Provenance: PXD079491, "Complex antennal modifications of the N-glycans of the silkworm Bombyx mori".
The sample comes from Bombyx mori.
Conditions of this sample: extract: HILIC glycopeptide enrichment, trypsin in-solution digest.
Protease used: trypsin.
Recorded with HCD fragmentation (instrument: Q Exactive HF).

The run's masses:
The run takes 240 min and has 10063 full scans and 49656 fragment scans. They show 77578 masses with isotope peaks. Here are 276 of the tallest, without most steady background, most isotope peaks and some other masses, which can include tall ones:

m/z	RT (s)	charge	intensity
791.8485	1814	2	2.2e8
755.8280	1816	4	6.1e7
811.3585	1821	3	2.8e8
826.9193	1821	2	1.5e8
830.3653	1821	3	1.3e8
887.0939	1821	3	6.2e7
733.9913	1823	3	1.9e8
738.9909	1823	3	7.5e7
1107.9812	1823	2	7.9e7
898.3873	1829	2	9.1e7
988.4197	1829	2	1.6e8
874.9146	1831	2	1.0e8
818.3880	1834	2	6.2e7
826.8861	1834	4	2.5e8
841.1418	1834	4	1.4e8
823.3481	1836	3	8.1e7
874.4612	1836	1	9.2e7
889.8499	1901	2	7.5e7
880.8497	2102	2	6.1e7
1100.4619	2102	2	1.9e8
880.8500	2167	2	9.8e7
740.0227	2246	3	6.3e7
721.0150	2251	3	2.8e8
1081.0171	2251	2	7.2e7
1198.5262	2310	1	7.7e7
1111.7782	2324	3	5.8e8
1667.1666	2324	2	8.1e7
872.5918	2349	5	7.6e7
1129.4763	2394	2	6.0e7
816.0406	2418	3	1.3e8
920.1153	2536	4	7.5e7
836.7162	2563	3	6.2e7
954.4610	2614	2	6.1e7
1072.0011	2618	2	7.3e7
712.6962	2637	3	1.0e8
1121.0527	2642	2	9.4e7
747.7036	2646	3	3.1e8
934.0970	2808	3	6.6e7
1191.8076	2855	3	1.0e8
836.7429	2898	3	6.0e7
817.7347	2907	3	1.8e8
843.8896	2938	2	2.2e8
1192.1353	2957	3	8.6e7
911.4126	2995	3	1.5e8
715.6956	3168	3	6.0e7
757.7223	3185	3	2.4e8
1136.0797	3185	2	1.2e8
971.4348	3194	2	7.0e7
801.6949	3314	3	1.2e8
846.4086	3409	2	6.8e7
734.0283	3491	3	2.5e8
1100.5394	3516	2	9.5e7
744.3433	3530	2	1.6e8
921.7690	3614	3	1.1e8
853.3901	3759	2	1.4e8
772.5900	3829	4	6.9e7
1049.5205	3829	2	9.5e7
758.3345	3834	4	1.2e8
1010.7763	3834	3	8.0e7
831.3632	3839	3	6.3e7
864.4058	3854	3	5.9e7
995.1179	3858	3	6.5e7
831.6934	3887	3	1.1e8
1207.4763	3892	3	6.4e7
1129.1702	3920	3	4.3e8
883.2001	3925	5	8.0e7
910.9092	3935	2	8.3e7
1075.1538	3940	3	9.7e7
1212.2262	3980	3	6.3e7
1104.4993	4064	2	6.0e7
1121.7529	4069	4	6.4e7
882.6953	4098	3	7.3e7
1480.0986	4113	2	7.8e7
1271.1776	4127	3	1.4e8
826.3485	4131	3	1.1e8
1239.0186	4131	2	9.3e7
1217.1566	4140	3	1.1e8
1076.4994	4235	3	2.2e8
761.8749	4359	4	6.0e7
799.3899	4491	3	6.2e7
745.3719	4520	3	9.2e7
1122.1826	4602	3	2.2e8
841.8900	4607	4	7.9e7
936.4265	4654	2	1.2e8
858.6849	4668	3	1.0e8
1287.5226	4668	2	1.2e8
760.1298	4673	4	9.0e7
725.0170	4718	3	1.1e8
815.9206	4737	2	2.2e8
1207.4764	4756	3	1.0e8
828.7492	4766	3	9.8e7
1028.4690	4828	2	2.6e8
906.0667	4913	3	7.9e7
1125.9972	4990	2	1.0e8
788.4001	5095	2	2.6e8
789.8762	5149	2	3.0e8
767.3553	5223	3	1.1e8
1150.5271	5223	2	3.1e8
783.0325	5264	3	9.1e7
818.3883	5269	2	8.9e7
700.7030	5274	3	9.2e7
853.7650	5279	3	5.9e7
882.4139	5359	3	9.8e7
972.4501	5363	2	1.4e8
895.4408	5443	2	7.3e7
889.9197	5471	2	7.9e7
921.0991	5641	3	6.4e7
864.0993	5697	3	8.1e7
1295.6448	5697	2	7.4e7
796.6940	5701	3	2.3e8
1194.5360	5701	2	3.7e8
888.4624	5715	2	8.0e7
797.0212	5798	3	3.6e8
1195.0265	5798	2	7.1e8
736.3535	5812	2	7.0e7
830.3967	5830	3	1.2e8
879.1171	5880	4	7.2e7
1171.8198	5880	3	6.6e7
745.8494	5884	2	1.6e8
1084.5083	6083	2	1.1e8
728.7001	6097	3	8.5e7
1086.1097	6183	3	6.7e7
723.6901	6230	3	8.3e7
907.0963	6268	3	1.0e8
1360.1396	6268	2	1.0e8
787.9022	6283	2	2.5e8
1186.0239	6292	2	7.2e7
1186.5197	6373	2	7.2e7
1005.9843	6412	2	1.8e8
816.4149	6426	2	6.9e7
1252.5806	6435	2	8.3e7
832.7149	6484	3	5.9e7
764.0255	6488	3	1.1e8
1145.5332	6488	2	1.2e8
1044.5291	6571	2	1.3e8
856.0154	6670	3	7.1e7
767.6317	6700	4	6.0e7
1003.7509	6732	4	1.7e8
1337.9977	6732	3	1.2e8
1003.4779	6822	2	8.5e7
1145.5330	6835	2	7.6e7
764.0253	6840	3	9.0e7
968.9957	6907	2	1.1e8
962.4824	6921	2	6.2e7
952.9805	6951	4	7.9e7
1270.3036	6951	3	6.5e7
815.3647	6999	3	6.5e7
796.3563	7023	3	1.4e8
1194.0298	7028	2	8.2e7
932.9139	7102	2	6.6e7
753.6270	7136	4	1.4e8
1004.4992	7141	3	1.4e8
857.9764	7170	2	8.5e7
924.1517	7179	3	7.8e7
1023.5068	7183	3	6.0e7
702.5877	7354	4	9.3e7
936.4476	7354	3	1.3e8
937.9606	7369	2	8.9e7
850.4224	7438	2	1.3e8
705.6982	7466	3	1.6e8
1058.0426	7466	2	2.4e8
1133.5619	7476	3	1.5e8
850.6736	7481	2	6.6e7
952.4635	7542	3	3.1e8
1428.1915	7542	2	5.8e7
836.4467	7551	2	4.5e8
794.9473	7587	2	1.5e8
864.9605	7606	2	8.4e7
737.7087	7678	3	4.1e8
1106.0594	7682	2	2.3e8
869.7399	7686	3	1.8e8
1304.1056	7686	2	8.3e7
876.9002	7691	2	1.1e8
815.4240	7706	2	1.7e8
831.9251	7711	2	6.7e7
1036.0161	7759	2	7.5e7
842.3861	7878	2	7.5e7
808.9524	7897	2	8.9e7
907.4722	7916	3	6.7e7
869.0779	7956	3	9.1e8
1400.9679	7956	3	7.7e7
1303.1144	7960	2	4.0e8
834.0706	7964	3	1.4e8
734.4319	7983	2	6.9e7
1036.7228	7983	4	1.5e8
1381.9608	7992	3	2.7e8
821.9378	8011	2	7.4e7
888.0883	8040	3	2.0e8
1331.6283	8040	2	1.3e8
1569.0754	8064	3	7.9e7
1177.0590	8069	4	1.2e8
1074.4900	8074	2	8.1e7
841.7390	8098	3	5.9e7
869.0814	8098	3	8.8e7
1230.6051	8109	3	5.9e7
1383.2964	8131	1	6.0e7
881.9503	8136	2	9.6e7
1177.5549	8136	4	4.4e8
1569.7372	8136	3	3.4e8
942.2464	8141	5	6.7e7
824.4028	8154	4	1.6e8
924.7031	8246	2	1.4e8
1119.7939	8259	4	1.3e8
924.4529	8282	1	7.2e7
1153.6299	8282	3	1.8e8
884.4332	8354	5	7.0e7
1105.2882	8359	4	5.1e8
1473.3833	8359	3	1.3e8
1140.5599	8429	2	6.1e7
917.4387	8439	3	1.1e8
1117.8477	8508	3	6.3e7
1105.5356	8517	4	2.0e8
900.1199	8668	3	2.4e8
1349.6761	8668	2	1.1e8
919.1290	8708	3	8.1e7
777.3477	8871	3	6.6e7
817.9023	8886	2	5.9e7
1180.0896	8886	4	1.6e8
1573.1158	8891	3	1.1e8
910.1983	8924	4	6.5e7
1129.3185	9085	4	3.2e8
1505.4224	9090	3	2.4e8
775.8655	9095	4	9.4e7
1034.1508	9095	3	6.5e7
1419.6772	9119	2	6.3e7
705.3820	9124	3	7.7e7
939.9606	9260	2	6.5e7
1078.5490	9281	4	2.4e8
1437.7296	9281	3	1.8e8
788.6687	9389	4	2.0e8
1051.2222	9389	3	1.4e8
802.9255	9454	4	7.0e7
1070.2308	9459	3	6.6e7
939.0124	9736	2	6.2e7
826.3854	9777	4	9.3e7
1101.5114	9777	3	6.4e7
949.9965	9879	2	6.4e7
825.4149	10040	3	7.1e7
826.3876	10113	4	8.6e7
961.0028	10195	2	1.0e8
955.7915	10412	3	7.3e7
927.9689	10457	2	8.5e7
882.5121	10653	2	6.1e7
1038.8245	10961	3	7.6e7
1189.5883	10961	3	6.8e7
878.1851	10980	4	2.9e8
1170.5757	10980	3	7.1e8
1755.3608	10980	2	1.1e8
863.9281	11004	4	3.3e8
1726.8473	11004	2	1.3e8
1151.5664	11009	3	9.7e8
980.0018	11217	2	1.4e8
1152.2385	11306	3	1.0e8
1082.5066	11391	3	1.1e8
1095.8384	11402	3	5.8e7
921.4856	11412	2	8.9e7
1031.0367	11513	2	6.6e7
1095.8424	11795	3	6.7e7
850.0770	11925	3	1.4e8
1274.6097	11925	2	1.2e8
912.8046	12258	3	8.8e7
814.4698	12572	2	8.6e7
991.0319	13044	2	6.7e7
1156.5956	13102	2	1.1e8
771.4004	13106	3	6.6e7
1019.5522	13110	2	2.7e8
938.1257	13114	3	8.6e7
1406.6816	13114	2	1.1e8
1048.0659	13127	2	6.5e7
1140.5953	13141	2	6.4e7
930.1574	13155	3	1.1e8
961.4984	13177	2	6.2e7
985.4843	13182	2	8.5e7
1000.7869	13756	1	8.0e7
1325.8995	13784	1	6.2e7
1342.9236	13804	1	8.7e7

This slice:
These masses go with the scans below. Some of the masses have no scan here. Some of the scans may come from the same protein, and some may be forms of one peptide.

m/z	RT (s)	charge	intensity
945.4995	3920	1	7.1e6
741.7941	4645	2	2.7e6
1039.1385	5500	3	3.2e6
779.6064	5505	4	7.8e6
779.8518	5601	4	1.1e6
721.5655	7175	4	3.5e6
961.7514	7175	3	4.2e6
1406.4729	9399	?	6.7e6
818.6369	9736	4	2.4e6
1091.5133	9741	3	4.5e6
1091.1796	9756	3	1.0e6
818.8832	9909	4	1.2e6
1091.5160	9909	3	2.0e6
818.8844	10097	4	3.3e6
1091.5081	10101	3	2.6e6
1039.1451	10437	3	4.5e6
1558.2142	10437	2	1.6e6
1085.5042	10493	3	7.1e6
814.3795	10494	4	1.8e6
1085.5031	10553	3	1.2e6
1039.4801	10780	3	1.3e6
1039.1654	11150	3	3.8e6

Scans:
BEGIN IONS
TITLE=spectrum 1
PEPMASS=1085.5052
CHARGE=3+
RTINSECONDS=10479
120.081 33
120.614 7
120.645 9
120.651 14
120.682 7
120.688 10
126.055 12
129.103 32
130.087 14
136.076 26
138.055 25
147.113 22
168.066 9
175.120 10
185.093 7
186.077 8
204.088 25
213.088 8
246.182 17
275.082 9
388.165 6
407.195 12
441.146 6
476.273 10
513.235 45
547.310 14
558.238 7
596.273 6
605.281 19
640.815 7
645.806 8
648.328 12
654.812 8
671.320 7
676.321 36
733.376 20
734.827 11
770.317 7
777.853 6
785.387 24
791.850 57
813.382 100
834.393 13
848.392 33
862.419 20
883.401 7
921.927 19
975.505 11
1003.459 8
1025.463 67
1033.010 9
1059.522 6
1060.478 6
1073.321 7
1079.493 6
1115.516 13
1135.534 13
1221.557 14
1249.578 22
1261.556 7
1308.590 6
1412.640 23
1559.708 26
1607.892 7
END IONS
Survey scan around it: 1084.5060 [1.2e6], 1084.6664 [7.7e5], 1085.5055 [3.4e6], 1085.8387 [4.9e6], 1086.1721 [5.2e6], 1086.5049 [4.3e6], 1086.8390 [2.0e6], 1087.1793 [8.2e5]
Top candidate: RN(-nh3)GFFAHPDPSVC(cam)NIFYNC(cam)IEGEATEVK [0.70]
Peak annotations:
813.38	b7
1025.46	b9
791.85	b14++
513.24	b9++
676.32	b6
120.08	immonium F
848.39	b15++
129.10	y1-H2O
1559.71	y13
136.08	immonium Y
785.39	a7
1412.64	y12
1249.58	y11
147.11	y1
862.42	y8
733.38	y7
605.28	b5
921.93	b16++
246.18	y2
1221.56	y21++
547.31	y5
130.09	y1-NH3
1135.53	y10
1115.52	y19++
407.20	b7++
648.33	a6
975.51	y9
734.83	b13++
476.27	y4
275.08	internal-C(cam)N
213.09	internal-PD
654.81	b12++
645.81	b12-H2O++
1003.46	b17++
558.24	internal-PSVC(cam)N
671.32	internal-PSVC(cam)NI
1261.56	b21++
185.09	internal-PS
388.17	internal-C(cam)NI
1060.48	b18++
1079.49	precursor-H2O+++
596.27	b11-H2O++

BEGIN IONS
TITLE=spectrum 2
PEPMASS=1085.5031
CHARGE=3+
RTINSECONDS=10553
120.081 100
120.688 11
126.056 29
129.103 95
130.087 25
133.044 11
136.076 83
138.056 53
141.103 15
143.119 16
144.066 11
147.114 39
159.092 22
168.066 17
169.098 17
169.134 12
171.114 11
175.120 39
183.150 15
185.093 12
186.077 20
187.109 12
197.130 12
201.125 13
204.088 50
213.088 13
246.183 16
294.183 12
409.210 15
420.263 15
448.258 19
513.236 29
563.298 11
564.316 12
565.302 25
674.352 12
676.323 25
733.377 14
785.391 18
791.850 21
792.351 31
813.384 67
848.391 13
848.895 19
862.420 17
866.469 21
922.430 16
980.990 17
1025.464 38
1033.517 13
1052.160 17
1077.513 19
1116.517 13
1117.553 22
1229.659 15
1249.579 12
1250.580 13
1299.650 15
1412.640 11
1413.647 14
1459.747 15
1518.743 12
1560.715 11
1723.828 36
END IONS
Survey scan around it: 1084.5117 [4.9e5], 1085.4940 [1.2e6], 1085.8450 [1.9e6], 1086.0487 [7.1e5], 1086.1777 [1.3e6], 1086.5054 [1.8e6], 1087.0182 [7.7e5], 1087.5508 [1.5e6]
Top candidate: RN(-nh3)GFFAHPDPSVC(cam)NIFYNC(cam)IEGEATEVK [0.35]
Peak annotations:
120.08	immonium F
129.10	y1-H2O
136.08	immonium Y
813.38	b7
147.11	y1
1025.46	b9
792.35	b14++ iso1
513.24	b9++
676.32	b6
130.09	y1-NH3
791.85	b14++
848.90	b15++ iso1
785.39	a7
862.42	y8
246.18	y2
1413.65	y12 iso1
733.38	y7
848.39	b15++
1250.58	y11 iso1
1249.58	y11
1412.64	y12
133.04	immonium C(cam)

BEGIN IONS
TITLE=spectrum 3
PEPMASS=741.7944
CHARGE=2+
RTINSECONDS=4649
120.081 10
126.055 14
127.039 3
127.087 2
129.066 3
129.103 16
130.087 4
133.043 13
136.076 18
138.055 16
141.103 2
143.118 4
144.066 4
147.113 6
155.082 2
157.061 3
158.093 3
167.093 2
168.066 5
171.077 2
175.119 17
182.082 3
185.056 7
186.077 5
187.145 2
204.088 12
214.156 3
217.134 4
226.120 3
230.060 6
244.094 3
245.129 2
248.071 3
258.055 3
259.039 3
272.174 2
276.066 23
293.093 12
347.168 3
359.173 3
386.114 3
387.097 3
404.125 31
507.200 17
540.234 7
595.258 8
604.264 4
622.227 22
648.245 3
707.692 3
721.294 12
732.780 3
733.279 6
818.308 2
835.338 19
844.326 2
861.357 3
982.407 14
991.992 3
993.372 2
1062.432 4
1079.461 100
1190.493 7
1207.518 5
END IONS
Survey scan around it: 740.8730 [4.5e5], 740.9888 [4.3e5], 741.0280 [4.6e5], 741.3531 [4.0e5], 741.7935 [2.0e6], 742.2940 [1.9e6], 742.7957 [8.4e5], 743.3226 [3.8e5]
Top candidate: C(cam)DQPFNVDC(cam)GDR [0.99]
Peak annotations:
1079.46	y9
404.13	b3
276.07	b2
622.23	y5
835.34	y7
175.12	y1
507.20	y4
982.41	y8
133.04	a1
721.29	y6
120.08	immonium F
595.26	y10-H2O++
1190.49	y10-NH3
540.23	y9++
733.28	precursor-NH3++
1207.52	y10
217.13	internal-PF-CO
1062.43	y9-NH3
604.26	y10++
732.78	precursor-H2O++
248.07	a2
386.11	b3-H2O
244.09	internal-DQ
347.17	y3
359.17	internal-PFN
387.10	b3-NH3
158.09	y1-NH3
258.06	b2-H2O
861.36	b7
226.12	internal-QP
648.25	b5
818.31	y7-NH3
245.13	internal-PF
844.33	b7-NH3

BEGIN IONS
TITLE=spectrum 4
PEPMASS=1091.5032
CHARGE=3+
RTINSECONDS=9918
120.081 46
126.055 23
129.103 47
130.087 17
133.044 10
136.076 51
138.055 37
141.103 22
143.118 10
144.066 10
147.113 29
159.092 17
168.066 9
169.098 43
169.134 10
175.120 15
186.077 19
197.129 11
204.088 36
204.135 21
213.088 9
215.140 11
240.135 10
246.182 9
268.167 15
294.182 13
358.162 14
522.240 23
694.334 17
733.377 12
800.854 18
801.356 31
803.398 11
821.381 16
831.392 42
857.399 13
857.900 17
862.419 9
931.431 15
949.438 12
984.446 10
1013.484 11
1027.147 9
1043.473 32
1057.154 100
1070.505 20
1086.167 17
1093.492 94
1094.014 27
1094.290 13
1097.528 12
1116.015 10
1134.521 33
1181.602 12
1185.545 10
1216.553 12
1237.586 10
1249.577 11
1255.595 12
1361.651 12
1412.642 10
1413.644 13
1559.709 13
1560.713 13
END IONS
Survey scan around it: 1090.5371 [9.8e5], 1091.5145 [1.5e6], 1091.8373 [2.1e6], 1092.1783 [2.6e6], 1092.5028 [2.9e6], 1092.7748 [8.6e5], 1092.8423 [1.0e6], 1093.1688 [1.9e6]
Top candidate: RN(deam)GFFAHPDPSVC(cam)NIFYNC(cam)IEGEATEVK [0.85]
Peak annotations:
136.08	immonium Y
129.10	y1-H2O
120.08	immonium F
831.39	b7
1043.47	b9
801.36	b14++ iso1
147.11	y1
522.24	b9++
800.85	b14++
130.09	y1-NH3
857.90	b15++ iso1
694.33	b6
1560.71	y13 iso1
1413.64	y12 iso1
857.40	b15++
1559.71	y13
733.38	y7
1249.58	y11
803.40	a7
133.04	immonium C(cam)
1412.64	y12
862.42	y8
246.18	y2

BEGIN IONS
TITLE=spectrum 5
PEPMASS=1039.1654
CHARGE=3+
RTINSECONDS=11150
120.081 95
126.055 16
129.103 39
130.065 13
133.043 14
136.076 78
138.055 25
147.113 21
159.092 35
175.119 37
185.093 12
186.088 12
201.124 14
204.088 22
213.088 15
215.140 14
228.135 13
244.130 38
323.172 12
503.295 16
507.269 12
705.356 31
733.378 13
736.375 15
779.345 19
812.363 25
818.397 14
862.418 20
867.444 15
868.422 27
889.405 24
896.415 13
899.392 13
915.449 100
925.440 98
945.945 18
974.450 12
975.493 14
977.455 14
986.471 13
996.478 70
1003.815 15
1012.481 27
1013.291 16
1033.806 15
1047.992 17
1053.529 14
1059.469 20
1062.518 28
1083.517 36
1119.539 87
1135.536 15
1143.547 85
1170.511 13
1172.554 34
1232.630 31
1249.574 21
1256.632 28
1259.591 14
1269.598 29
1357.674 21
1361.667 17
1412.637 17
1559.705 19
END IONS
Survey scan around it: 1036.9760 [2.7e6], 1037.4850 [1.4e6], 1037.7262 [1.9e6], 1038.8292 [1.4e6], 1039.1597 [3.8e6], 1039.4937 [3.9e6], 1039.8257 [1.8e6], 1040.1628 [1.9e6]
Compared with scan 4, the neutral mass is about 157.01 Da lighter. Recurring here: scan 4's y1, y7, y8, y11, y12 and y13.
Top candidate: NGFFAHPDPSVC(cam)NIFYNC(cam)IEGEATEVK [0.90]
Peak annotations:
120.08	immonium F
136.08	immonium Y
129.10	y1-H2O
1249.57	y11
147.11	y1
862.42	y8
1559.71	y13
1412.64	y12
1135.54	y10
975.49	y9
133.04	immonium C(cam)
733.38	y7
Probably co-isolated: TDPPQC(cam)LSLAWSTDGQTLFAGYSDNTIR [z=3] - y1 175.12, y4 503.30, y6 705.36, b7 812.36, y7 868.42, b8 899.39, y8 925.44, y9 996.48, b9 1012.48, b10 1083.52, y10 1143.55, y11 1256.63, b11 1269.60, y12 1357.67

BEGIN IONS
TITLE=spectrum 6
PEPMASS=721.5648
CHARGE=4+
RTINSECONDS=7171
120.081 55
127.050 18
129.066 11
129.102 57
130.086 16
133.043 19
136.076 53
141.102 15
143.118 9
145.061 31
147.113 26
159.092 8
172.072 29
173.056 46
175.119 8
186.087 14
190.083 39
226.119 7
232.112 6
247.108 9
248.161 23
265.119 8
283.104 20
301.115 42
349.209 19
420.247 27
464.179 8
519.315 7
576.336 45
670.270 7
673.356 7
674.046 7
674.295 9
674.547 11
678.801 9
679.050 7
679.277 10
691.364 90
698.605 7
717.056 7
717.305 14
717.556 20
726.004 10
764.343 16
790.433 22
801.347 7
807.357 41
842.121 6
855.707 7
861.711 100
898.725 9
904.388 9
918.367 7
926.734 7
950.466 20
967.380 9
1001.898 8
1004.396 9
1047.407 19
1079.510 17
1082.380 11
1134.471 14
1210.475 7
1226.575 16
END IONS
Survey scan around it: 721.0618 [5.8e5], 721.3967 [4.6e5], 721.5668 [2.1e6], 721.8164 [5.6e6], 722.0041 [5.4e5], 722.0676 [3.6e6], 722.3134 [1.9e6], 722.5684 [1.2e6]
Top candidate: DGQYEDDRQC(cam)DKFFEC(cam)VDGVATTK [0.99]
Peak annotations:
861.71	y21+++
691.36	y7
129.10	y1-H2O
120.08	immonium F
136.08	immonium Y
173.06	b2
576.34	y6
301.12	b3
807.36	y20+++
145.06	a2
420.25	y4
147.11	y1
248.16	y2
790.43	y8
283.10	b3-H2O
717.56	precursor-NH3++++ iso1
950.47	y9
1047.41	b16++
133.04	immonium C(cam)
349.21	y3
1079.51	y10
764.34	y19+++
130.09	y1-NH3
1226.58	y11
717.31	precursor-NH3++++
186.09	internal-GQ
726.00	y18+++
464.18	b4
698.61	b16+++
717.06	precursor-H2O++++
673.36	y7-H2O
519.32	y5

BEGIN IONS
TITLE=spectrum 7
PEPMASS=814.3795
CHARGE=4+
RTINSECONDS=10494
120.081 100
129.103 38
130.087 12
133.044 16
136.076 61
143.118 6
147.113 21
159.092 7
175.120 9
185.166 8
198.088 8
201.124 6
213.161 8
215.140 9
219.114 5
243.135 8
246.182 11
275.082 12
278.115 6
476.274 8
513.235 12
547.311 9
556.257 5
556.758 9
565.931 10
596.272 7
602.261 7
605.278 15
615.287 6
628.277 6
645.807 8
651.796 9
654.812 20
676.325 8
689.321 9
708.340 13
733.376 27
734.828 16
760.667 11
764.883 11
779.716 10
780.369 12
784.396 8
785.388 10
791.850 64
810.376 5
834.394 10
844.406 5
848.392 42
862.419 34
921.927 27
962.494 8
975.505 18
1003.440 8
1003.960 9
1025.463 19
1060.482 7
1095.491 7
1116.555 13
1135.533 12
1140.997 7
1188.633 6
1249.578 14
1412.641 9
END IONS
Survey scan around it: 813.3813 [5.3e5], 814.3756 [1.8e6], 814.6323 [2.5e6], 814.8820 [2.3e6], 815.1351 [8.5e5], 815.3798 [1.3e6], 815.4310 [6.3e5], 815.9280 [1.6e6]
Relative to scan 4, the neutral mass is about 18.00 Da lighter. The peaks in common include that scan's y1, y2, y7, y8, y11 and y12. Shifted by that mass, divided by the ion's charge: scan 4's b6 to 676.33, b9 to 1025.46, b9++ to 513.24, b14++ to 791.85, b15++ to 848.39.
Top candidate: RN(-nh3)GFFAHPDPSVC(cam)NIFYNC(cam)IEGEATEVK [0.65]
Peak annotations:
120.08	immonium F
791.85	b14++
136.08	immonium Y
848.39	b15++
129.10	y1-H2O
862.42	y8
733.38	y7
921.93	b16++
147.11	y1
654.81	b12++
1025.46	b9
975.51	y9
133.04	immonium C(cam)
734.83	b13++
1249.58	y11
513.24	b9++
275.08	internal-C(cam)N
1135.53	y10
130.09	y1-NH3
760.67	b19+++
246.18	y2
565.93	b15+++
1412.64	y12
547.31	y5
215.14	internal-IE-CO
243.14	internal-IE
645.81	b12-H2O++
476.27	y4
676.33	b6
1060.48	b18++
596.27	b11-H2O++
278.12	internal-YN
219.11	internal-FA
844.41	y8-H2O

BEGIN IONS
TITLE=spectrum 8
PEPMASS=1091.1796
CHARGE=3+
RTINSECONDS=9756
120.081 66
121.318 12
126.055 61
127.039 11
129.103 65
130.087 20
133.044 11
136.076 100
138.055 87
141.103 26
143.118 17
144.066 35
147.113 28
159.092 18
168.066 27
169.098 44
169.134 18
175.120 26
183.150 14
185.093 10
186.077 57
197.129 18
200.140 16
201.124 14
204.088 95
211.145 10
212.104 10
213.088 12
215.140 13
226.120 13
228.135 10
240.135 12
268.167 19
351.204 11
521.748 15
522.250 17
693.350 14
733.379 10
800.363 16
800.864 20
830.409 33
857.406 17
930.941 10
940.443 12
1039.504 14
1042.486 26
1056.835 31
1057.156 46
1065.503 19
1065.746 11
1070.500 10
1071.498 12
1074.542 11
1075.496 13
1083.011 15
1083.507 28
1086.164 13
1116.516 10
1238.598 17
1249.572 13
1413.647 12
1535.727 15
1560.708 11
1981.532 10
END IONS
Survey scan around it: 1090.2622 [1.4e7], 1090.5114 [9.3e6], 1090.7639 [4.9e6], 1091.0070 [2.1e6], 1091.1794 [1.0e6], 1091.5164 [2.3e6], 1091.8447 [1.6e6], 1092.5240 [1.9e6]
Relative to scan 4, the neutral mass is about 0.97 Da lighter. Recurring here: scan 4's y1, y7 and y11. Shifted by that mass, divided by the ion's charge: scan 4's b6 to 693.35, b7 to 830.41, b9 to 1042.49, b9++ to 521.75, b14++ to 800.36.
Top candidate: RNGFFAHPDPSVC(cam)NIFYNC(cam)IEGEATEVK [0.90]
Peak annotations:
136.08	immonium Y
120.08	immonium F
129.10	y1-H2O
830.41	b7
147.11	y1
1042.49	b9
800.86	b14++ iso1
130.09	y1-NH3
522.25	b9++ iso1
800.36	b14++
521.75	b9++
693.35	b6
1249.57	y11
133.04	immonium C(cam)
733.38	y7

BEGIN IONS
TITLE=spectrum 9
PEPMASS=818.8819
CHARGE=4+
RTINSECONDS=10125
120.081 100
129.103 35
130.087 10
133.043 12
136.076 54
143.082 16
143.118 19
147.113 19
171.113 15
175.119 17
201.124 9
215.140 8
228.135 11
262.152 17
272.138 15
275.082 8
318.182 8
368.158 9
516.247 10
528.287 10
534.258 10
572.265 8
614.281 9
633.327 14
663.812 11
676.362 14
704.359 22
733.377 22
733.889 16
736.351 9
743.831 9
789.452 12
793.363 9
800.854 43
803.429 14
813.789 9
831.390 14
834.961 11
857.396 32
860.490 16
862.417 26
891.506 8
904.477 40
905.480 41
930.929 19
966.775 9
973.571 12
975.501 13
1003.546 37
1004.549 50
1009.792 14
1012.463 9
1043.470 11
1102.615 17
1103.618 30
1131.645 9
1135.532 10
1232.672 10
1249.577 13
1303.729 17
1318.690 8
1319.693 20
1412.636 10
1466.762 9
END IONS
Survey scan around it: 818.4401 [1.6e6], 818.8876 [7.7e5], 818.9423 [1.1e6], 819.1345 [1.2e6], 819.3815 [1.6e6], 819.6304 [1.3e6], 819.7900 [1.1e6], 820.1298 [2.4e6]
The same neutral mass as scan 4, at another charge, but 3 min later. The peaks in common include that scan's b9, b14++, b15++, y1, y7, y8, y11 and y12.
Top candidate: RN(deam)GFFAHPDPSVC(cam)NIFYNC(cam)IEGEATEVK [0.95]
Peak annotations:
120.08	immonium F
136.08	immonium Y
800.85	b14++
129.10	y1-H2O
857.40	b15++
862.42	y8
733.38	y7
147.11	y1
930.93	b16++
272.14	b2
831.39	b7
975.50	y9
1249.58	y11
133.04	immonium C(cam)
228.14	internal-NI
1043.47	b9
663.81	b12++
1135.53	y10
130.09	y1-NH3
1412.64	y12
743.83	b13++
614.28	b11++
1012.46	b17++
275.08	internal-C(cam)N

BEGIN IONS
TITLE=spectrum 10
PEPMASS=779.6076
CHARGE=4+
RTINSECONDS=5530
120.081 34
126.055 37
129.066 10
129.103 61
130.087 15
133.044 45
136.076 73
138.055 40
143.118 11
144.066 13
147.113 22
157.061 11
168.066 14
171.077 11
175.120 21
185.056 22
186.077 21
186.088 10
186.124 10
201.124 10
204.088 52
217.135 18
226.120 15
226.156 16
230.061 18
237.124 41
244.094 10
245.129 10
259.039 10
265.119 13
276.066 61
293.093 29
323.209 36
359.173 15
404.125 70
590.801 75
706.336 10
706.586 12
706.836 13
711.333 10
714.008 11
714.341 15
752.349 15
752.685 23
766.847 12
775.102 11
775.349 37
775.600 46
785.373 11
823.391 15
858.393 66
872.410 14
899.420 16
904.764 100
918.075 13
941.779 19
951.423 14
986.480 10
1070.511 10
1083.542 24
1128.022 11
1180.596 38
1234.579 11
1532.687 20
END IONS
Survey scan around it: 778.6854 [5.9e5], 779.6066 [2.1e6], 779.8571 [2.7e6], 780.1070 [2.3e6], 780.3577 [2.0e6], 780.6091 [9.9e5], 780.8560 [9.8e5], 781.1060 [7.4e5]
Compared with scan 3, this peptide measures about 1632.83 Da heavier. The peaks in common include that scan's b2, b3 and y1.
Top candidate: C(cam)DQPFNVDC(cam)GDRTELQPPKPNSQC(cam)PR [0.90]
Peak annotations:
904.76	y23+++
590.80	y10++
404.13	b3
858.39	y7
276.07	b2
775.60	precursor-NH3++++ iso1
133.04	a1
1180.60	y10
775.35	precursor-NH3++++
323.21	internal-PPK
120.08	immonium F
1083.54	y9
752.69	y19+++ iso1
175.12	y1
217.14	internal-PF-CO
226.16	internal-PK
714.34	y18+++ iso1
823.39	y21+++
752.35	y19+++
226.12	internal-QP
359.17	internal-PFN
872.41	y22+++
1128.02	y19++
785.37	y20+++
775.10	precursor-H2O++++
1234.58	y21++
714.01	y18+++
986.48	y8
245.13	internal-PF
1070.51	y18++
244.09	internal-DQ

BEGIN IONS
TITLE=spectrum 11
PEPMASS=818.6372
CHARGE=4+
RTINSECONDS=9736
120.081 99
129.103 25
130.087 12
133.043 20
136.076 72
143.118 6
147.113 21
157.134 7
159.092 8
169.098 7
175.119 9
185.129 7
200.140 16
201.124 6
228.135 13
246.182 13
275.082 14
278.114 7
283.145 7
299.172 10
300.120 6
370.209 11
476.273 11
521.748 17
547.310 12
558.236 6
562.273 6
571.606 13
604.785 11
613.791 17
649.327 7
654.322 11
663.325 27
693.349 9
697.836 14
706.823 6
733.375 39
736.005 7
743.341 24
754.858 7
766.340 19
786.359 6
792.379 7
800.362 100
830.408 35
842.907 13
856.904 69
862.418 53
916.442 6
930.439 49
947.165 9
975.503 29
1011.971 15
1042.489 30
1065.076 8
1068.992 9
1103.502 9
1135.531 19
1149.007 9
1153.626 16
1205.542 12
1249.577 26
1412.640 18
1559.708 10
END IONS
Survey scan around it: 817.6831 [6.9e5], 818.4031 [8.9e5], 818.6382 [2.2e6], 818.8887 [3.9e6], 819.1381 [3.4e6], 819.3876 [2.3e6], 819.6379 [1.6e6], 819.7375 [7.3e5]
The same neutral mass as scan 8, in a different charge state and at about the same time. Recurring here: that scan's b6, b7, b9, b9++, b14++, y1, y7 and y11.
Top candidate: RNGFFAHPDPSVC(cam)NIFYNC(cam)IEGEATEVK [0.99]
Peak annotations:
800.36	b14++
120.08	immonium F
136.08	immonium Y
856.90	b15++
862.42	y8
930.44	b16++
733.38	y7
830.41	b7
1042.49	b9
975.50	y9
663.33	b12++
1249.58	y11
129.10	y1-H2O
743.34	b13++
147.11	y1
133.04	immonium C(cam)
1135.53	y10
766.34	b19+++
1412.64	y12
521.75	b9++
613.79	b11++
200.14	internal-NI-CO
1011.97	b17++
275.08	internal-C(cam)N
246.18	y2
228.14	internal-NI
571.61	b15+++
1205.54	b20++
547.31	y5
130.09	y1-NH3
654.32	b12-H2O++
604.79	b11-H2O++
476.27	y4
1559.71	y13
693.35	b6
1068.99	b18++
1149.01	b19++
278.11	internal-YN
558.24	internal-PSVC(cam)N
706.82	y12++
300.12	internal-DPS

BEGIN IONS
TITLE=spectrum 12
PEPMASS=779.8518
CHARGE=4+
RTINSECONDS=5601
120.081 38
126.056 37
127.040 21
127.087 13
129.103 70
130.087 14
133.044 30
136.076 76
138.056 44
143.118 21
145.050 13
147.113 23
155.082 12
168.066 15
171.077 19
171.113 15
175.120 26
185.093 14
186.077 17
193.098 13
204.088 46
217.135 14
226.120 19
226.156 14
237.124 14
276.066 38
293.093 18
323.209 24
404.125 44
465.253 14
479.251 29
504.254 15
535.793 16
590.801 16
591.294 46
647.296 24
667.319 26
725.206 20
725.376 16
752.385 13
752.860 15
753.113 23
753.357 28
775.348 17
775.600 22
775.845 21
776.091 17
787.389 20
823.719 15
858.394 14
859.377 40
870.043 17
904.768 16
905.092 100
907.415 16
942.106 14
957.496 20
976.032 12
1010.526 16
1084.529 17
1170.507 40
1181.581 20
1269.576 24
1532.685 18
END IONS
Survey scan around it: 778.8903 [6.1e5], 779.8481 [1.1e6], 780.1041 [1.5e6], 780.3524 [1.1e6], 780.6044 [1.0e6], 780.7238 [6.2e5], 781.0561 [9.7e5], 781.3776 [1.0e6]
Compared with scan 10, the neutral mass is about 0.98 Da heavier. Recurring here: scan 10's b2, b3 and y1. Moved by the same mass, divided by the ion's charge: that scan's y7 to 859.38, y9 to 1084.53, y10 to 1181.58, y10++ to 591.29, y21+++ to 823.72.
Top candidate: C(cam)DQPFNVDC(cam)GDRTELQPPKPN(deam)SQC(cam)PR [0.85]
Peak annotations:
905.09	y23+++
591.29	y10++
404.13	b3
859.38	y7
120.08	immonium F
276.07	b2
133.04	a1
175.12	y1
323.21	internal-PPK
647.30	y5
775.60	precursor-NH3++++
775.85	precursor-NH3++++ iso1
1181.58	y10
775.35	precursor-H2O++++
1084.53	y9
776.09	precursor-NH3++++ iso2
823.72	y21+++

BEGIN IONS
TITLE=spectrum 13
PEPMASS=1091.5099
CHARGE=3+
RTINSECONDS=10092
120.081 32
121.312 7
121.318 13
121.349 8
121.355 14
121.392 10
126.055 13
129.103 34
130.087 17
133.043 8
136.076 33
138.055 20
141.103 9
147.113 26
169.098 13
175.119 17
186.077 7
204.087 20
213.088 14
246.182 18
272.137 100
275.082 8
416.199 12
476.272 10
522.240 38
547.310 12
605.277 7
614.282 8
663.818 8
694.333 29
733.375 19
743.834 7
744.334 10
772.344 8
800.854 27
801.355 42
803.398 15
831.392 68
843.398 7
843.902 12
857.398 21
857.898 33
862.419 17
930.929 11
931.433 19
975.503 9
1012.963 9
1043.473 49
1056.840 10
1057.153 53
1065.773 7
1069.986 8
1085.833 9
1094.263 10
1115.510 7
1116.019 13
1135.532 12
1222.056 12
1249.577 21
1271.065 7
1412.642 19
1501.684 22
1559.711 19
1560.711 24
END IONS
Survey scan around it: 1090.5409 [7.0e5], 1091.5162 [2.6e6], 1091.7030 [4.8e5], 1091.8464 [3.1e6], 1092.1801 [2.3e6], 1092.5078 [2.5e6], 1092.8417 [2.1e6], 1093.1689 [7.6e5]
The same neutral mass as scan 9, in a different charge state. The peaks in common include that scan's b16++, y1, y7, y8, y9, y10, y11 and y12.
Top candidate: RN(deam)GFFAHPDPSVC(cam)NIFYNC(cam)IEGEATEVK [0.95]
Peak annotations:
272.14	b2
831.39	b7
1043.47	b9
801.36	b14++ iso1
522.24	b9++
129.10	y1-H2O
136.08	immonium Y
857.90	b15++ iso1
120.08	immonium F
694.33	b6
800.85	b14++
147.11	y1
1560.71	y13 iso1
857.40	b15++
1249.58	y11
931.43	b16++ iso1
1559.71	y13
733.38	y7
1412.64	y12
246.18	y2
130.09	y1-NH3
862.42	y8
803.40	a7
213.09	internal-PD
1116.02	y19++ iso1
547.31	y5
1135.53	y10
416.20	b7++
930.93	b16++
476.27	y4
744.33	b13++ iso1
975.50	y9
1085.83	precursor-NH3+++
275.08	internal-C(cam)N
663.82	b12++
614.28	b11++
133.04	immonium C(cam)
1115.51	y19++
743.83	b13++

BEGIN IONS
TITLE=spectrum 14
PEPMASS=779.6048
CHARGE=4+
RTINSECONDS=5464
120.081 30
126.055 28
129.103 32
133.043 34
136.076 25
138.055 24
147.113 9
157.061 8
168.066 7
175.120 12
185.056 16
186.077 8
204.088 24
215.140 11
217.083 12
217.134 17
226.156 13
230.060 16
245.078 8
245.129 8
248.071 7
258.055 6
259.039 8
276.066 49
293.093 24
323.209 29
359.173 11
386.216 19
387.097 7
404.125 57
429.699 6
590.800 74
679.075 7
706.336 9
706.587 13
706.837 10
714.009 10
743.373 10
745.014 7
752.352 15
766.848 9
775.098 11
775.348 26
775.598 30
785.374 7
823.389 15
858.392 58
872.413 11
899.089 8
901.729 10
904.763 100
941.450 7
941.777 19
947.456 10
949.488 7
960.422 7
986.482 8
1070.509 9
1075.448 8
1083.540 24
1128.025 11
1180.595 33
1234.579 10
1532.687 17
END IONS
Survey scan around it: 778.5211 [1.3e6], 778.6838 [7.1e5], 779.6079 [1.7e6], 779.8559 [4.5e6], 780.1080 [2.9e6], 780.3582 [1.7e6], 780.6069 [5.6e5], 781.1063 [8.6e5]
Same precursor as scan 10. The peaks in common include that scan's y18+++, y19++, y19+++, y20+++, y21++, y21+++, y22+++ and y23+++.
Top candidate: C(cam)DQPFNVDC(cam)GDRTELQPPKPNSQC(cam)PR [0.90]
Peak annotations:
904.76	y23+++
590.80	y10++
858.39	y7
404.13	b3
276.07	b2
133.04	a1
1180.60	y10
120.08	immonium F
775.60	precursor-NH3++++ iso1
323.21	internal-PPK
775.35	precursor-NH3++++
1083.54	y9
217.13	internal-PF-CO
823.39	y21+++
752.35	y19+++
226.16	internal-PK
175.12	y1
1128.03	y19++
872.41	y22+++
775.10	precursor-H2O++++
359.17	internal-PFN
714.01	y18+++
1234.58	y21++
947.46	y24+++
1070.51	y18++
986.48	y8
245.13	internal-PF
785.37	y20+++
248.07	a2
387.10	b3-NH3
258.06	b2-H2O
429.70	y7++

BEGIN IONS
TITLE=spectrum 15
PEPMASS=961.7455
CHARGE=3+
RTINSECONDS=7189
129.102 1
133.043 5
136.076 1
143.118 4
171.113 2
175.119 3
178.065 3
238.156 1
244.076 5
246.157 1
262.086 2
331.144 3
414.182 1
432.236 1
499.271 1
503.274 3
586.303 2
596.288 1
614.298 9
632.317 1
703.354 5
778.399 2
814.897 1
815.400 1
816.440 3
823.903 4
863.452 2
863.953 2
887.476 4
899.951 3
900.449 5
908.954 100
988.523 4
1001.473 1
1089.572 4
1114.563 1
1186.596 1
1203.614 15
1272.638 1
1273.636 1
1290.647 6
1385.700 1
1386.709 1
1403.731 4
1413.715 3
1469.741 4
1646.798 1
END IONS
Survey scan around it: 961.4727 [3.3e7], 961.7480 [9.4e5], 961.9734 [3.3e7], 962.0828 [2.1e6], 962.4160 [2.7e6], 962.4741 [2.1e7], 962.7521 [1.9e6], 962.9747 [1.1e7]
Top candidate: DGQYEDDRQC(cam)DKFFEC(cam)VDGVATTK [0.60]
Peak annotations:
133.04	immonium C(cam)
129.10	y1-H2O
136.08	immonium Y

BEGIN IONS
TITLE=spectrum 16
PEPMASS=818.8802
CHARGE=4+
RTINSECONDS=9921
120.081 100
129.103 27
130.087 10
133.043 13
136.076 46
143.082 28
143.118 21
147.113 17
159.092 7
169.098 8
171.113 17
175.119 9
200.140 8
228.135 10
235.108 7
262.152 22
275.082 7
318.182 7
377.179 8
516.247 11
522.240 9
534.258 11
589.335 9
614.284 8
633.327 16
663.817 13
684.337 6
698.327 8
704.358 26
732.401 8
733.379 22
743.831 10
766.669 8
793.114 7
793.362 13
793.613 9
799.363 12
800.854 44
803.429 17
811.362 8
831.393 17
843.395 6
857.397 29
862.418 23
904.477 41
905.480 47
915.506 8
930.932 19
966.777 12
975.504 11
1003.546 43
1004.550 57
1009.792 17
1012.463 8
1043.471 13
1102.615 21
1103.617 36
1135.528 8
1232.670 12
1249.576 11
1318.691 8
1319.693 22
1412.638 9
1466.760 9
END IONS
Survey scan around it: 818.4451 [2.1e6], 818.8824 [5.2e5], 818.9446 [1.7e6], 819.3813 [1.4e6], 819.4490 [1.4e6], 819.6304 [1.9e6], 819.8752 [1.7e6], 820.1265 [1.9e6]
The same neutral mass as scan 4, in a different charge state and at about the same time. The peaks in common include scan 4's b9++, b14++, b15++, y1, y7, y8, y11 and y12.
Top candidate: RN(deam)GFFAHPDPSVC(cam)NIFYNC(cam)IEGEATEVK [0.90]
Peak annotations:
120.08	immonium F
136.08	immonium Y
800.85	b14++
857.40	b15++
129.10	y1-H2O
862.42	y8
733.38	y7
930.93	b16++
831.39	b7
147.11	y1
1043.47	b9
663.82	b12++
133.04	immonium C(cam)
1249.58	y11
975.50	y9
228.14	internal-NI
743.83	b13++
130.09	y1-NH3
1412.64	y12
522.24	b9++
1012.46	b17++
614.28	b11++
766.67	b19+++
200.14	internal-NI-CO
1135.53	y10
275.08	internal-C(cam)N

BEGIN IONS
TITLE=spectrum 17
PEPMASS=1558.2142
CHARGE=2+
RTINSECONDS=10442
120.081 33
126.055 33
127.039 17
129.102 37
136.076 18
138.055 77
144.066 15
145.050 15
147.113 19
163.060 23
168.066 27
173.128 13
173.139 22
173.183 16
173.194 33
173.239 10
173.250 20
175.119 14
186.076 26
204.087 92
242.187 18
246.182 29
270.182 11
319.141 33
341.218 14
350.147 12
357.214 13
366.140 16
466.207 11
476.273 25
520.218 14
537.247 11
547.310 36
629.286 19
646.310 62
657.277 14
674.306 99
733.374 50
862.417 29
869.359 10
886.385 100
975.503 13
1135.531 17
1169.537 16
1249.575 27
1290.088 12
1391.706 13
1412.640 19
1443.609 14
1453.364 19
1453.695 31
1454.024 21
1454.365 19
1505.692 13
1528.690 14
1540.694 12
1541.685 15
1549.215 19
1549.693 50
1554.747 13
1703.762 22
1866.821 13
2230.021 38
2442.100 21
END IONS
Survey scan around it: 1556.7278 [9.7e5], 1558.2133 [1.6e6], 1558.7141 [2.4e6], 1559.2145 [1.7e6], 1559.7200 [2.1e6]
Same neutral mass as scan 5, in a different charge state, but 12 min earlier. Shared peaks include that scan's y1, y7, y8, y9, y10, y11 and y12.
Top candidate: NGFFAHPDPSVC(cam)NIFYNC(cam)IEGEATEVK [0.99]
Peak annotations:
886.39	b8
674.31	b6
646.31	a6
733.37	y7
1549.69	precursor-NH3++
2230.02	y19
129.10	y1-H2O
547.31	y5
319.14	b3
120.08	immonium F
862.42	y8
246.18	y2
1249.58	y11
476.27	y4
1703.76	b15
2442.10	y21
1412.64	y12
147.11	y1
136.08	immonium Y
1135.53	y10
1169.54	b11
1541.69	y13-H2O
520.22	b5-NH3
1443.61	b13
657.28	b6-NH3
975.50	y9
1866.82	b16
357.21	y3-H2O
350.15	internal-HPD
1290.09	y22++
466.21	b4
537.25	b5
869.36	b8-NH3

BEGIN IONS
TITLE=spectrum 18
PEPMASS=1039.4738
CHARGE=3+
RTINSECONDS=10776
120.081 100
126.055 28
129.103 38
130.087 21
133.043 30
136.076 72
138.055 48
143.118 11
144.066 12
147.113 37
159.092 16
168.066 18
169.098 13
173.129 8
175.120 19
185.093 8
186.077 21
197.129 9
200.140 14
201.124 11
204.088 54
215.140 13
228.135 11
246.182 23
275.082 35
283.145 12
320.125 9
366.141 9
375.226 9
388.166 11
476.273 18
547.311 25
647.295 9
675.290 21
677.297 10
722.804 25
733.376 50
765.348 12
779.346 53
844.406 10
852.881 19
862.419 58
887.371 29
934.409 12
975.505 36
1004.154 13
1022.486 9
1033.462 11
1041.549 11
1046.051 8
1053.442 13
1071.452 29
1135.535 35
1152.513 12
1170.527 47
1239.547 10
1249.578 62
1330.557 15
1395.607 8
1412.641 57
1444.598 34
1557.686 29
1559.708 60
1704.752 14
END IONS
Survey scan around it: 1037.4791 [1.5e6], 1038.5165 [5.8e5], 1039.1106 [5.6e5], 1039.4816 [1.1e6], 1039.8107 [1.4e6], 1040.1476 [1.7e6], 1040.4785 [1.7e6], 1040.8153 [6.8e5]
Against scan 5, this peptide measures about 0.93 Da heavier. The peaks in common include that scan's y1, y7, y8, y9, y10, y11, y12 and y13.
Top candidate: N(deam)GFFAHPDPSVC(cam)NIFYNC(cam)IEGEATEVK [0.95]
Peak annotations:
120.08	immonium F
136.08	immonium Y
1249.58	y11
1559.71	y13
862.42	y8
1412.64	y12
779.35	b14++
733.38	y7
1170.53	b11
129.10	y1-H2O
147.11	y1
975.51	y9
1135.54	y10
275.08	internal-C(cam)N
1444.60	b13
133.04	immonium C(cam)
887.37	b8
1557.69	b14
1071.45	b10
547.31	y5
722.80	b13++
246.18	y2
130.09	y1-NH3
675.29	b6
852.88	b15++
476.27	y4
1330.56	b12
1704.75	b15
200.14	internal-NI-CO
1053.44	b10-H2O
934.41	b16++
1152.51	b11-H2O
388.17	internal-C(cam)NI
1033.46	precursor-H2O+++
228.14	internal-NI
844.41	y8-H2O
375.23	y3
320.13	b3
647.30	a6
185.09	internal-PS
1395.61	y12-NH3

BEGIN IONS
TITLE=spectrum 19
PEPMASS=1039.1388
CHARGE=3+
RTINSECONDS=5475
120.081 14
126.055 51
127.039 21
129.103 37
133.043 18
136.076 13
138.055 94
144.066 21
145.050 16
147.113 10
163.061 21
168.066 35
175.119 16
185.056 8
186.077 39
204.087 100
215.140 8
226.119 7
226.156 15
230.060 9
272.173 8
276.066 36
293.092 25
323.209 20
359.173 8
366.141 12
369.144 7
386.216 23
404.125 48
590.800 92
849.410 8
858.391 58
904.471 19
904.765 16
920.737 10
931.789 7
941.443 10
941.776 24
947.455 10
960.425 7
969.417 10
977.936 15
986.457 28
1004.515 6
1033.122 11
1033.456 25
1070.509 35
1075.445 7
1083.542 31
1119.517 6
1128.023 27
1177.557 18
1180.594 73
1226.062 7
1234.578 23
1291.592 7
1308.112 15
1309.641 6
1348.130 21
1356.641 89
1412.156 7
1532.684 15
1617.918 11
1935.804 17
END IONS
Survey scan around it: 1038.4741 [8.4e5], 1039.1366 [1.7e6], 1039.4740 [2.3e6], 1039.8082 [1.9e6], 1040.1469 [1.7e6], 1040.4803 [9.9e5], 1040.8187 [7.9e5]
The same neutral mass as scan 14, in a different charge state and at about the same time. Recurring here: scan 14's y9, y10, y10++, y18++, y19++, y21++, y23+++ and y24+++.
Top candidate: C(cam)DQPFNVDC(cam)GDRTELQPPKPNSQC(cam)PR [0.99]
Peak annotations:
590.80	y10++
1356.64	y23++
1180.59	y10
858.39	y7
404.13	b3
276.07	b2
1070.51	y18++
1083.54	y9
1128.02	y19++
1033.46	precursor-NH3+++
1234.58	y21++
1348.13	y23-NH3++
323.21	internal-PPK
904.47	y15++
133.04	a1
1177.56	y20++
1935.80	b16
175.12	y1
904.77	y23+++
1308.11	y22++
226.16	internal-PK
120.08	immonium F
1033.12	precursor-H2O+++
947.46	y24+++
272.17	y2
359.17	internal-PFN
1412.16	y24-NH3++
226.12	internal-QP
1119.52	y19-NH3++

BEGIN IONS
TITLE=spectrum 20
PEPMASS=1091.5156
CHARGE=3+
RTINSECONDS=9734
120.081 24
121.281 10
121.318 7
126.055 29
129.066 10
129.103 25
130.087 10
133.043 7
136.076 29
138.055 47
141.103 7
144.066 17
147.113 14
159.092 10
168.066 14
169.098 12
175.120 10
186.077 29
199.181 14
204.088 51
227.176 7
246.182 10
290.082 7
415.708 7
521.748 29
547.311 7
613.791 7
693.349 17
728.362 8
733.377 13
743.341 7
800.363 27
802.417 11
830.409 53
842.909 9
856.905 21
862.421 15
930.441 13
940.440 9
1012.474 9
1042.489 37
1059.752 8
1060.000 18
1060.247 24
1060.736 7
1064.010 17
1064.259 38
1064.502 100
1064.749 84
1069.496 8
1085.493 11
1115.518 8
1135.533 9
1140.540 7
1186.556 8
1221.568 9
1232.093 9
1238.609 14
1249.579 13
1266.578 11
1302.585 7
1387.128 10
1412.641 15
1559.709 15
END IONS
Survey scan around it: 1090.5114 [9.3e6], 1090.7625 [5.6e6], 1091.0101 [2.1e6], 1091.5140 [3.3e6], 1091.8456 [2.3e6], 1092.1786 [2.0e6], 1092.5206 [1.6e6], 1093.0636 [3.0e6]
Top candidate: RNGFFAHPDPSVC(cam)NIFYNC(cam)IEGEATEVK with an M+1 precursor [0.99]
Peak annotations:
830.41	b7
1042.49	b9
136.08	immonium Y
521.75	b9++
800.36	b14++
129.10	y1-H2O
120.08	immonium F
856.91	b15++
693.35	b6
1412.64	y12
1559.71	y13
862.42	y8
147.11	y1
1249.58	y11
930.44	b16++
733.38	y7
1085.49	precursor-NH3+++
802.42	a7
246.18	y2
130.09	y1-NH3
1135.53	y10
1115.52	y19++
547.31	y5
133.04	immonium C(cam)
613.79	b11++
743.34	b13++
415.71	b7++

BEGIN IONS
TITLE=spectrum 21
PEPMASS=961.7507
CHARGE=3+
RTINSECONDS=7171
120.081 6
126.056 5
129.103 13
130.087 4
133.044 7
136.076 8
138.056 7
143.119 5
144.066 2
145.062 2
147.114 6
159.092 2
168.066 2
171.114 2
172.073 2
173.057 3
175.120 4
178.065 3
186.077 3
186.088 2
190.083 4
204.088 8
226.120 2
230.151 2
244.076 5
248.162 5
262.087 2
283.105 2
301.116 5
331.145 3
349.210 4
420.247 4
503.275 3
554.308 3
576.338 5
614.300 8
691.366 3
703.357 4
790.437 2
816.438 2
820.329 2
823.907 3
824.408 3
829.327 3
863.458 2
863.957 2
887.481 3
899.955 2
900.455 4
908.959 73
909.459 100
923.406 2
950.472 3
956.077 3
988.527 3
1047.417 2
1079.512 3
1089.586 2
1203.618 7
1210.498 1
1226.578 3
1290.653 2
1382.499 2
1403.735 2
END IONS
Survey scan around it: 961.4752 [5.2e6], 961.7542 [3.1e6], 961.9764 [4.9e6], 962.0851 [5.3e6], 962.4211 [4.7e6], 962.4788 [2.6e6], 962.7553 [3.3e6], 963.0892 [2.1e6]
The same neutral mass as scan 6, at another charge and at about the same time. Shared peaks include scan 6's y3, y4, y6, y7, y8, y9, y10 and y11.
Top candidate: DGQYEDDRQC(cam)DKFFEC(cam)VDGVATTK [0.99]
Peak annotations:
129.10	y1-H2O
136.08	immonium Y
133.04	immonium C(cam)
147.11	y1
120.08	immonium F
301.12	b3
248.16	y2
576.34	y6
130.09	y1-NH3
420.25	y4
349.21	y3
691.37	y7
950.47	y9
956.08	precursor-NH3+++
173.06	b2
1226.58	y11
1079.51	y10
820.33	b13-H2O++
923.41	y23+++
1382.50	b11
790.44	y8
145.06	a2
283.11	b3-H2O
230.15	y2-H2O

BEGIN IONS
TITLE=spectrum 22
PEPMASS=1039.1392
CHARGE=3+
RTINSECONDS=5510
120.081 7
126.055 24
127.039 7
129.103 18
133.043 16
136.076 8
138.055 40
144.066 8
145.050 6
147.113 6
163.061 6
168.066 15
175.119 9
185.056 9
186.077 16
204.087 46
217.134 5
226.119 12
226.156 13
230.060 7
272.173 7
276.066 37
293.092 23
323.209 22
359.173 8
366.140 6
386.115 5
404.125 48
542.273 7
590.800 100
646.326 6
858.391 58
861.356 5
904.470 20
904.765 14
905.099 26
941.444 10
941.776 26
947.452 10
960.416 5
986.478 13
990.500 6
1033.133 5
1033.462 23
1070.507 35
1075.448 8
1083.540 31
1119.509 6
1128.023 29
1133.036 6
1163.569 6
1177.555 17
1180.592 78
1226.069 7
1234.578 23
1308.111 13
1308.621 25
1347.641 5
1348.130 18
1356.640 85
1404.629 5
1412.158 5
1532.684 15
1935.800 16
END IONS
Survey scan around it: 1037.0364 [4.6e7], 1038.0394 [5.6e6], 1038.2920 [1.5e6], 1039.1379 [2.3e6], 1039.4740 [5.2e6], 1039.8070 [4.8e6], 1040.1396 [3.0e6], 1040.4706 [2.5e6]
The same precursor as scan 19. The peaks in common include that scan's y18++, y19++, y20++, y21++, y22++, y23++, y23+++ and y24+++.
Top candidate: C(cam)DQPFNVDC(cam)GDRTELQPPKPNSQC(cam)PR [0.99]
Peak annotations:
590.80	y10++
1356.64	y23++
1180.59	y10
858.39	y7
404.13	b3
276.07	b2
1070.51	y18++
1083.54	y9
1128.02	y19++
905.10	y23+++ iso1
1308.62	y22++ iso1
1234.58	y21++
1033.46	precursor-NH3+++
323.21	internal-PPK
904.47	y15++
1348.13	y23-NH3++
1177.56	y20++
133.04	a1
1935.80	b16
904.77	y23+++
1308.11	y22++
986.48	y8
226.16	internal-PK
226.12	internal-QP
947.45	y24+++
175.12	y1
359.17	internal-PFN
1226.07	y21-NH3++
272.17	y2
542.27	y9++
120.08	immonium F
990.50	y17++
1163.57	y10-NH3
1119.51	y19-NH3++
1347.64	y23-H2O++
1412.16	y24-NH3++
386.12	b3-H2O
1033.13	precursor-H2O+++
861.36	b7

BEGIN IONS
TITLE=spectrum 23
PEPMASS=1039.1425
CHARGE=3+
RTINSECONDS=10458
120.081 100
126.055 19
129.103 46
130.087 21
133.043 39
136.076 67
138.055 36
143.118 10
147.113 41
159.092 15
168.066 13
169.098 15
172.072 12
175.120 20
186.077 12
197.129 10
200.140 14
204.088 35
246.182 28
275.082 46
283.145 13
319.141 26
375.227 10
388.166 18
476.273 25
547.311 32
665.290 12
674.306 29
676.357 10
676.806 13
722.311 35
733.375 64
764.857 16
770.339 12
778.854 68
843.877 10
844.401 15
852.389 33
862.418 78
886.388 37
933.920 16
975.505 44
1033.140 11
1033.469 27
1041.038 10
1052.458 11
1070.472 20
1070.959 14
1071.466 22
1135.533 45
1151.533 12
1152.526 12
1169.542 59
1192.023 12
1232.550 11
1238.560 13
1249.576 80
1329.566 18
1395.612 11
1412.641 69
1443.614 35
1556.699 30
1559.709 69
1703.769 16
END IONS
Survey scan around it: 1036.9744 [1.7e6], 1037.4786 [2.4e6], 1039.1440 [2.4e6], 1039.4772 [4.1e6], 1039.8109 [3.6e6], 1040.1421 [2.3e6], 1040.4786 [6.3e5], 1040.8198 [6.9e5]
The same neutral mass as scan 17, at another charge and at about the same time. Shared peaks include scan 17's y4, y5, y7, y8, y9, y10, y11 and y12.
Top candidate: NGFFAHPDPSVC(cam)NIFYNC(cam)IEGEATEVK [0.99]
Peak annotations:
120.08	immonium F
1249.58	y11
862.42	y8
1412.64	y12
1559.71	y13
778.85	b14++
136.08	immonium Y
733.38	y7
1169.54	b11
275.08	internal-C(cam)N
129.10	y1-H2O
1135.53	y10
975.51	y9
147.11	y1
133.04	immonium C(cam)
886.39	b8
722.31	b13++
1443.61	b13
852.39	b15++
547.31	y5
1556.70	b14
674.31	b6
246.18	y2
1033.47	precursor-NH3+++
319.14	b3
476.27	y4
1071.47	b18++ iso1
130.09	y1-NH3
1070.47	b10
1329.57	b12
388.17	internal-C(cam)NI
933.92	b16++
1703.77	b15
844.40	y8-H2O
1070.96	b18++
770.34	b14-NH3++
1152.53	b11-NH3
1192.02	b20++
172.07	b2
1151.53	b11-H2O
665.29	b12++
1052.46	b10-H2O
1232.55	y11-NH3
1033.14	precursor-H2O+++
1395.61	y12-NH3
375.23	y3
843.88	b15-NH3++
676.36	y6

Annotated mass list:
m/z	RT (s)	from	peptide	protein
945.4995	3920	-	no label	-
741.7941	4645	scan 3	C(cam)DQPFNVDC(cam)GDR	Chitin-binding type-2 domain-containing protein (A0A8R2AIH9)
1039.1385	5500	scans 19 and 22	C(cam)DQPFNVDC(cam)GDRTELQPPKPNSQC(cam)PR	Chitin-binding type-2 domain-containing protein (A0A8R2AIH9)
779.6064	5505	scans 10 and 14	C(cam)DQPFNVDC(cam)GDRTELQPPKPNSQC(cam)PR	Chitin-binding type-2 domain-containing protein (A0A8R2AIH9)
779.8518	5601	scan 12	C(cam)DQPFNVDC(cam)GDRTELQPPKPN(deam)SQC(cam)PR	Chitin-binding type-2 domain-containing protein (A0A8R2AIH9)
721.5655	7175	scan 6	DGQYEDDRQC(cam)DKFFEC(cam)VDGVATTK	Chitin-binding type-2 domain-containing protein (A0A8R2AIH9)
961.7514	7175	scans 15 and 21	DGQYEDDRQC(cam)DKFFEC(cam)VDGVATTK	Chitin-binding type-2 domain-containing protein (A0A8R2AIH9)
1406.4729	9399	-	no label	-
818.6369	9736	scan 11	RNGFFAHPDPSVC(cam)NIFYNC(cam)IEGEATEVK	Chitin-binding type-2 domain-containing protein (A0A8R2AIH9)
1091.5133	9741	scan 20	RNGFFAHPDPSVC(cam)NIFYNC(cam)IEGEATEVK with an M+1 precursor	Chitin-binding type-2 domain-containing protein (A0A8R2AIH9)
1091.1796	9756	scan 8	RNGFFAHPDPSVC(cam)NIFYNC(cam)IEGEATEVK	Chitin-binding type-2 domain-containing protein (A0A8R2AIH9)
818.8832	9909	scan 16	RN(deam)GFFAHPDPSVC(cam)NIFYNC(cam)IEGEATEVK	Chitin-binding type-2 domain-containing protein (A0A8R2AIH9)
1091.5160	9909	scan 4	RN(deam)GFFAHPDPSVC(cam)NIFYNC(cam)IEGEATEVK	Chitin-binding type-2 domain-containing protein (A0A8R2AIH9)
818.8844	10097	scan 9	RN(deam)GFFAHPDPSVC(cam)NIFYNC(cam)IEGEATEVK	Chitin-binding type-2 domain-containing protein (A0A8R2AIH9)
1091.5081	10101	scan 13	RN(deam)GFFAHPDPSVC(cam)NIFYNC(cam)IEGEATEVK	Chitin-binding type-2 domain-containing protein (A0A8R2AIH9)
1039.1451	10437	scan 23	NGFFAHPDPSVC(cam)NIFYNC(cam)IEGEATEVK	Chitin-binding type-2 domain-containing protein (A0A8R2AIH9)
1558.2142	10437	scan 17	NGFFAHPDPSVC(cam)NIFYNC(cam)IEGEATEVK	Chitin-binding type-2 domain-containing protein (A0A8R2AIH9)
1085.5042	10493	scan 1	RN(-nh3)GFFAHPDPSVC(cam)NIFYNC(cam)IEGEATEVK (uncertain)	Chitin-binding type-2 domain-containing protein (A0A8R2AIH9), if the peptide is right
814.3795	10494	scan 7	RN(-nh3)GFFAHPDPSVC(cam)NIFYNC(cam)IEGEATEVK (uncertain)	Chitin-binding type-2 domain-containing protein (A0A8R2AIH9), if the peptide is right
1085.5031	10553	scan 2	RN(-nh3)GFFAHPDPSVC(cam)NIFYNC(cam)IEGEATEVK (only a guess)	Chitin-binding type-2 domain-containing protein (A0A8R2AIH9), if the peptide is right
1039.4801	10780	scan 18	N(deam)GFFAHPDPSVC(cam)NIFYNC(cam)IEGEATEVK	Chitin-binding type-2 domain-containing protein (A0A8R2AIH9)
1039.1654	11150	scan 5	NGFFAHPDPSVC(cam)NIFYNC(cam)IEGEATEVK	Chitin-binding type-2 domain-containing protein (A0A8R2AIH9)

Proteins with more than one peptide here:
- Scans 3, 4, 5, 6, 8, 9, 10, 11, 12, 13, 14, 16, 17, 18, 19, 20, 21, 22 and 23: 5 peptides of Chitin-binding type-2 domain-containing protein (101739926, A0A8R2AIH9). These scans cover residues 24-47 and 65-118 of its 237 residues. Scans 1, 2, 7 and 15 may belong here too.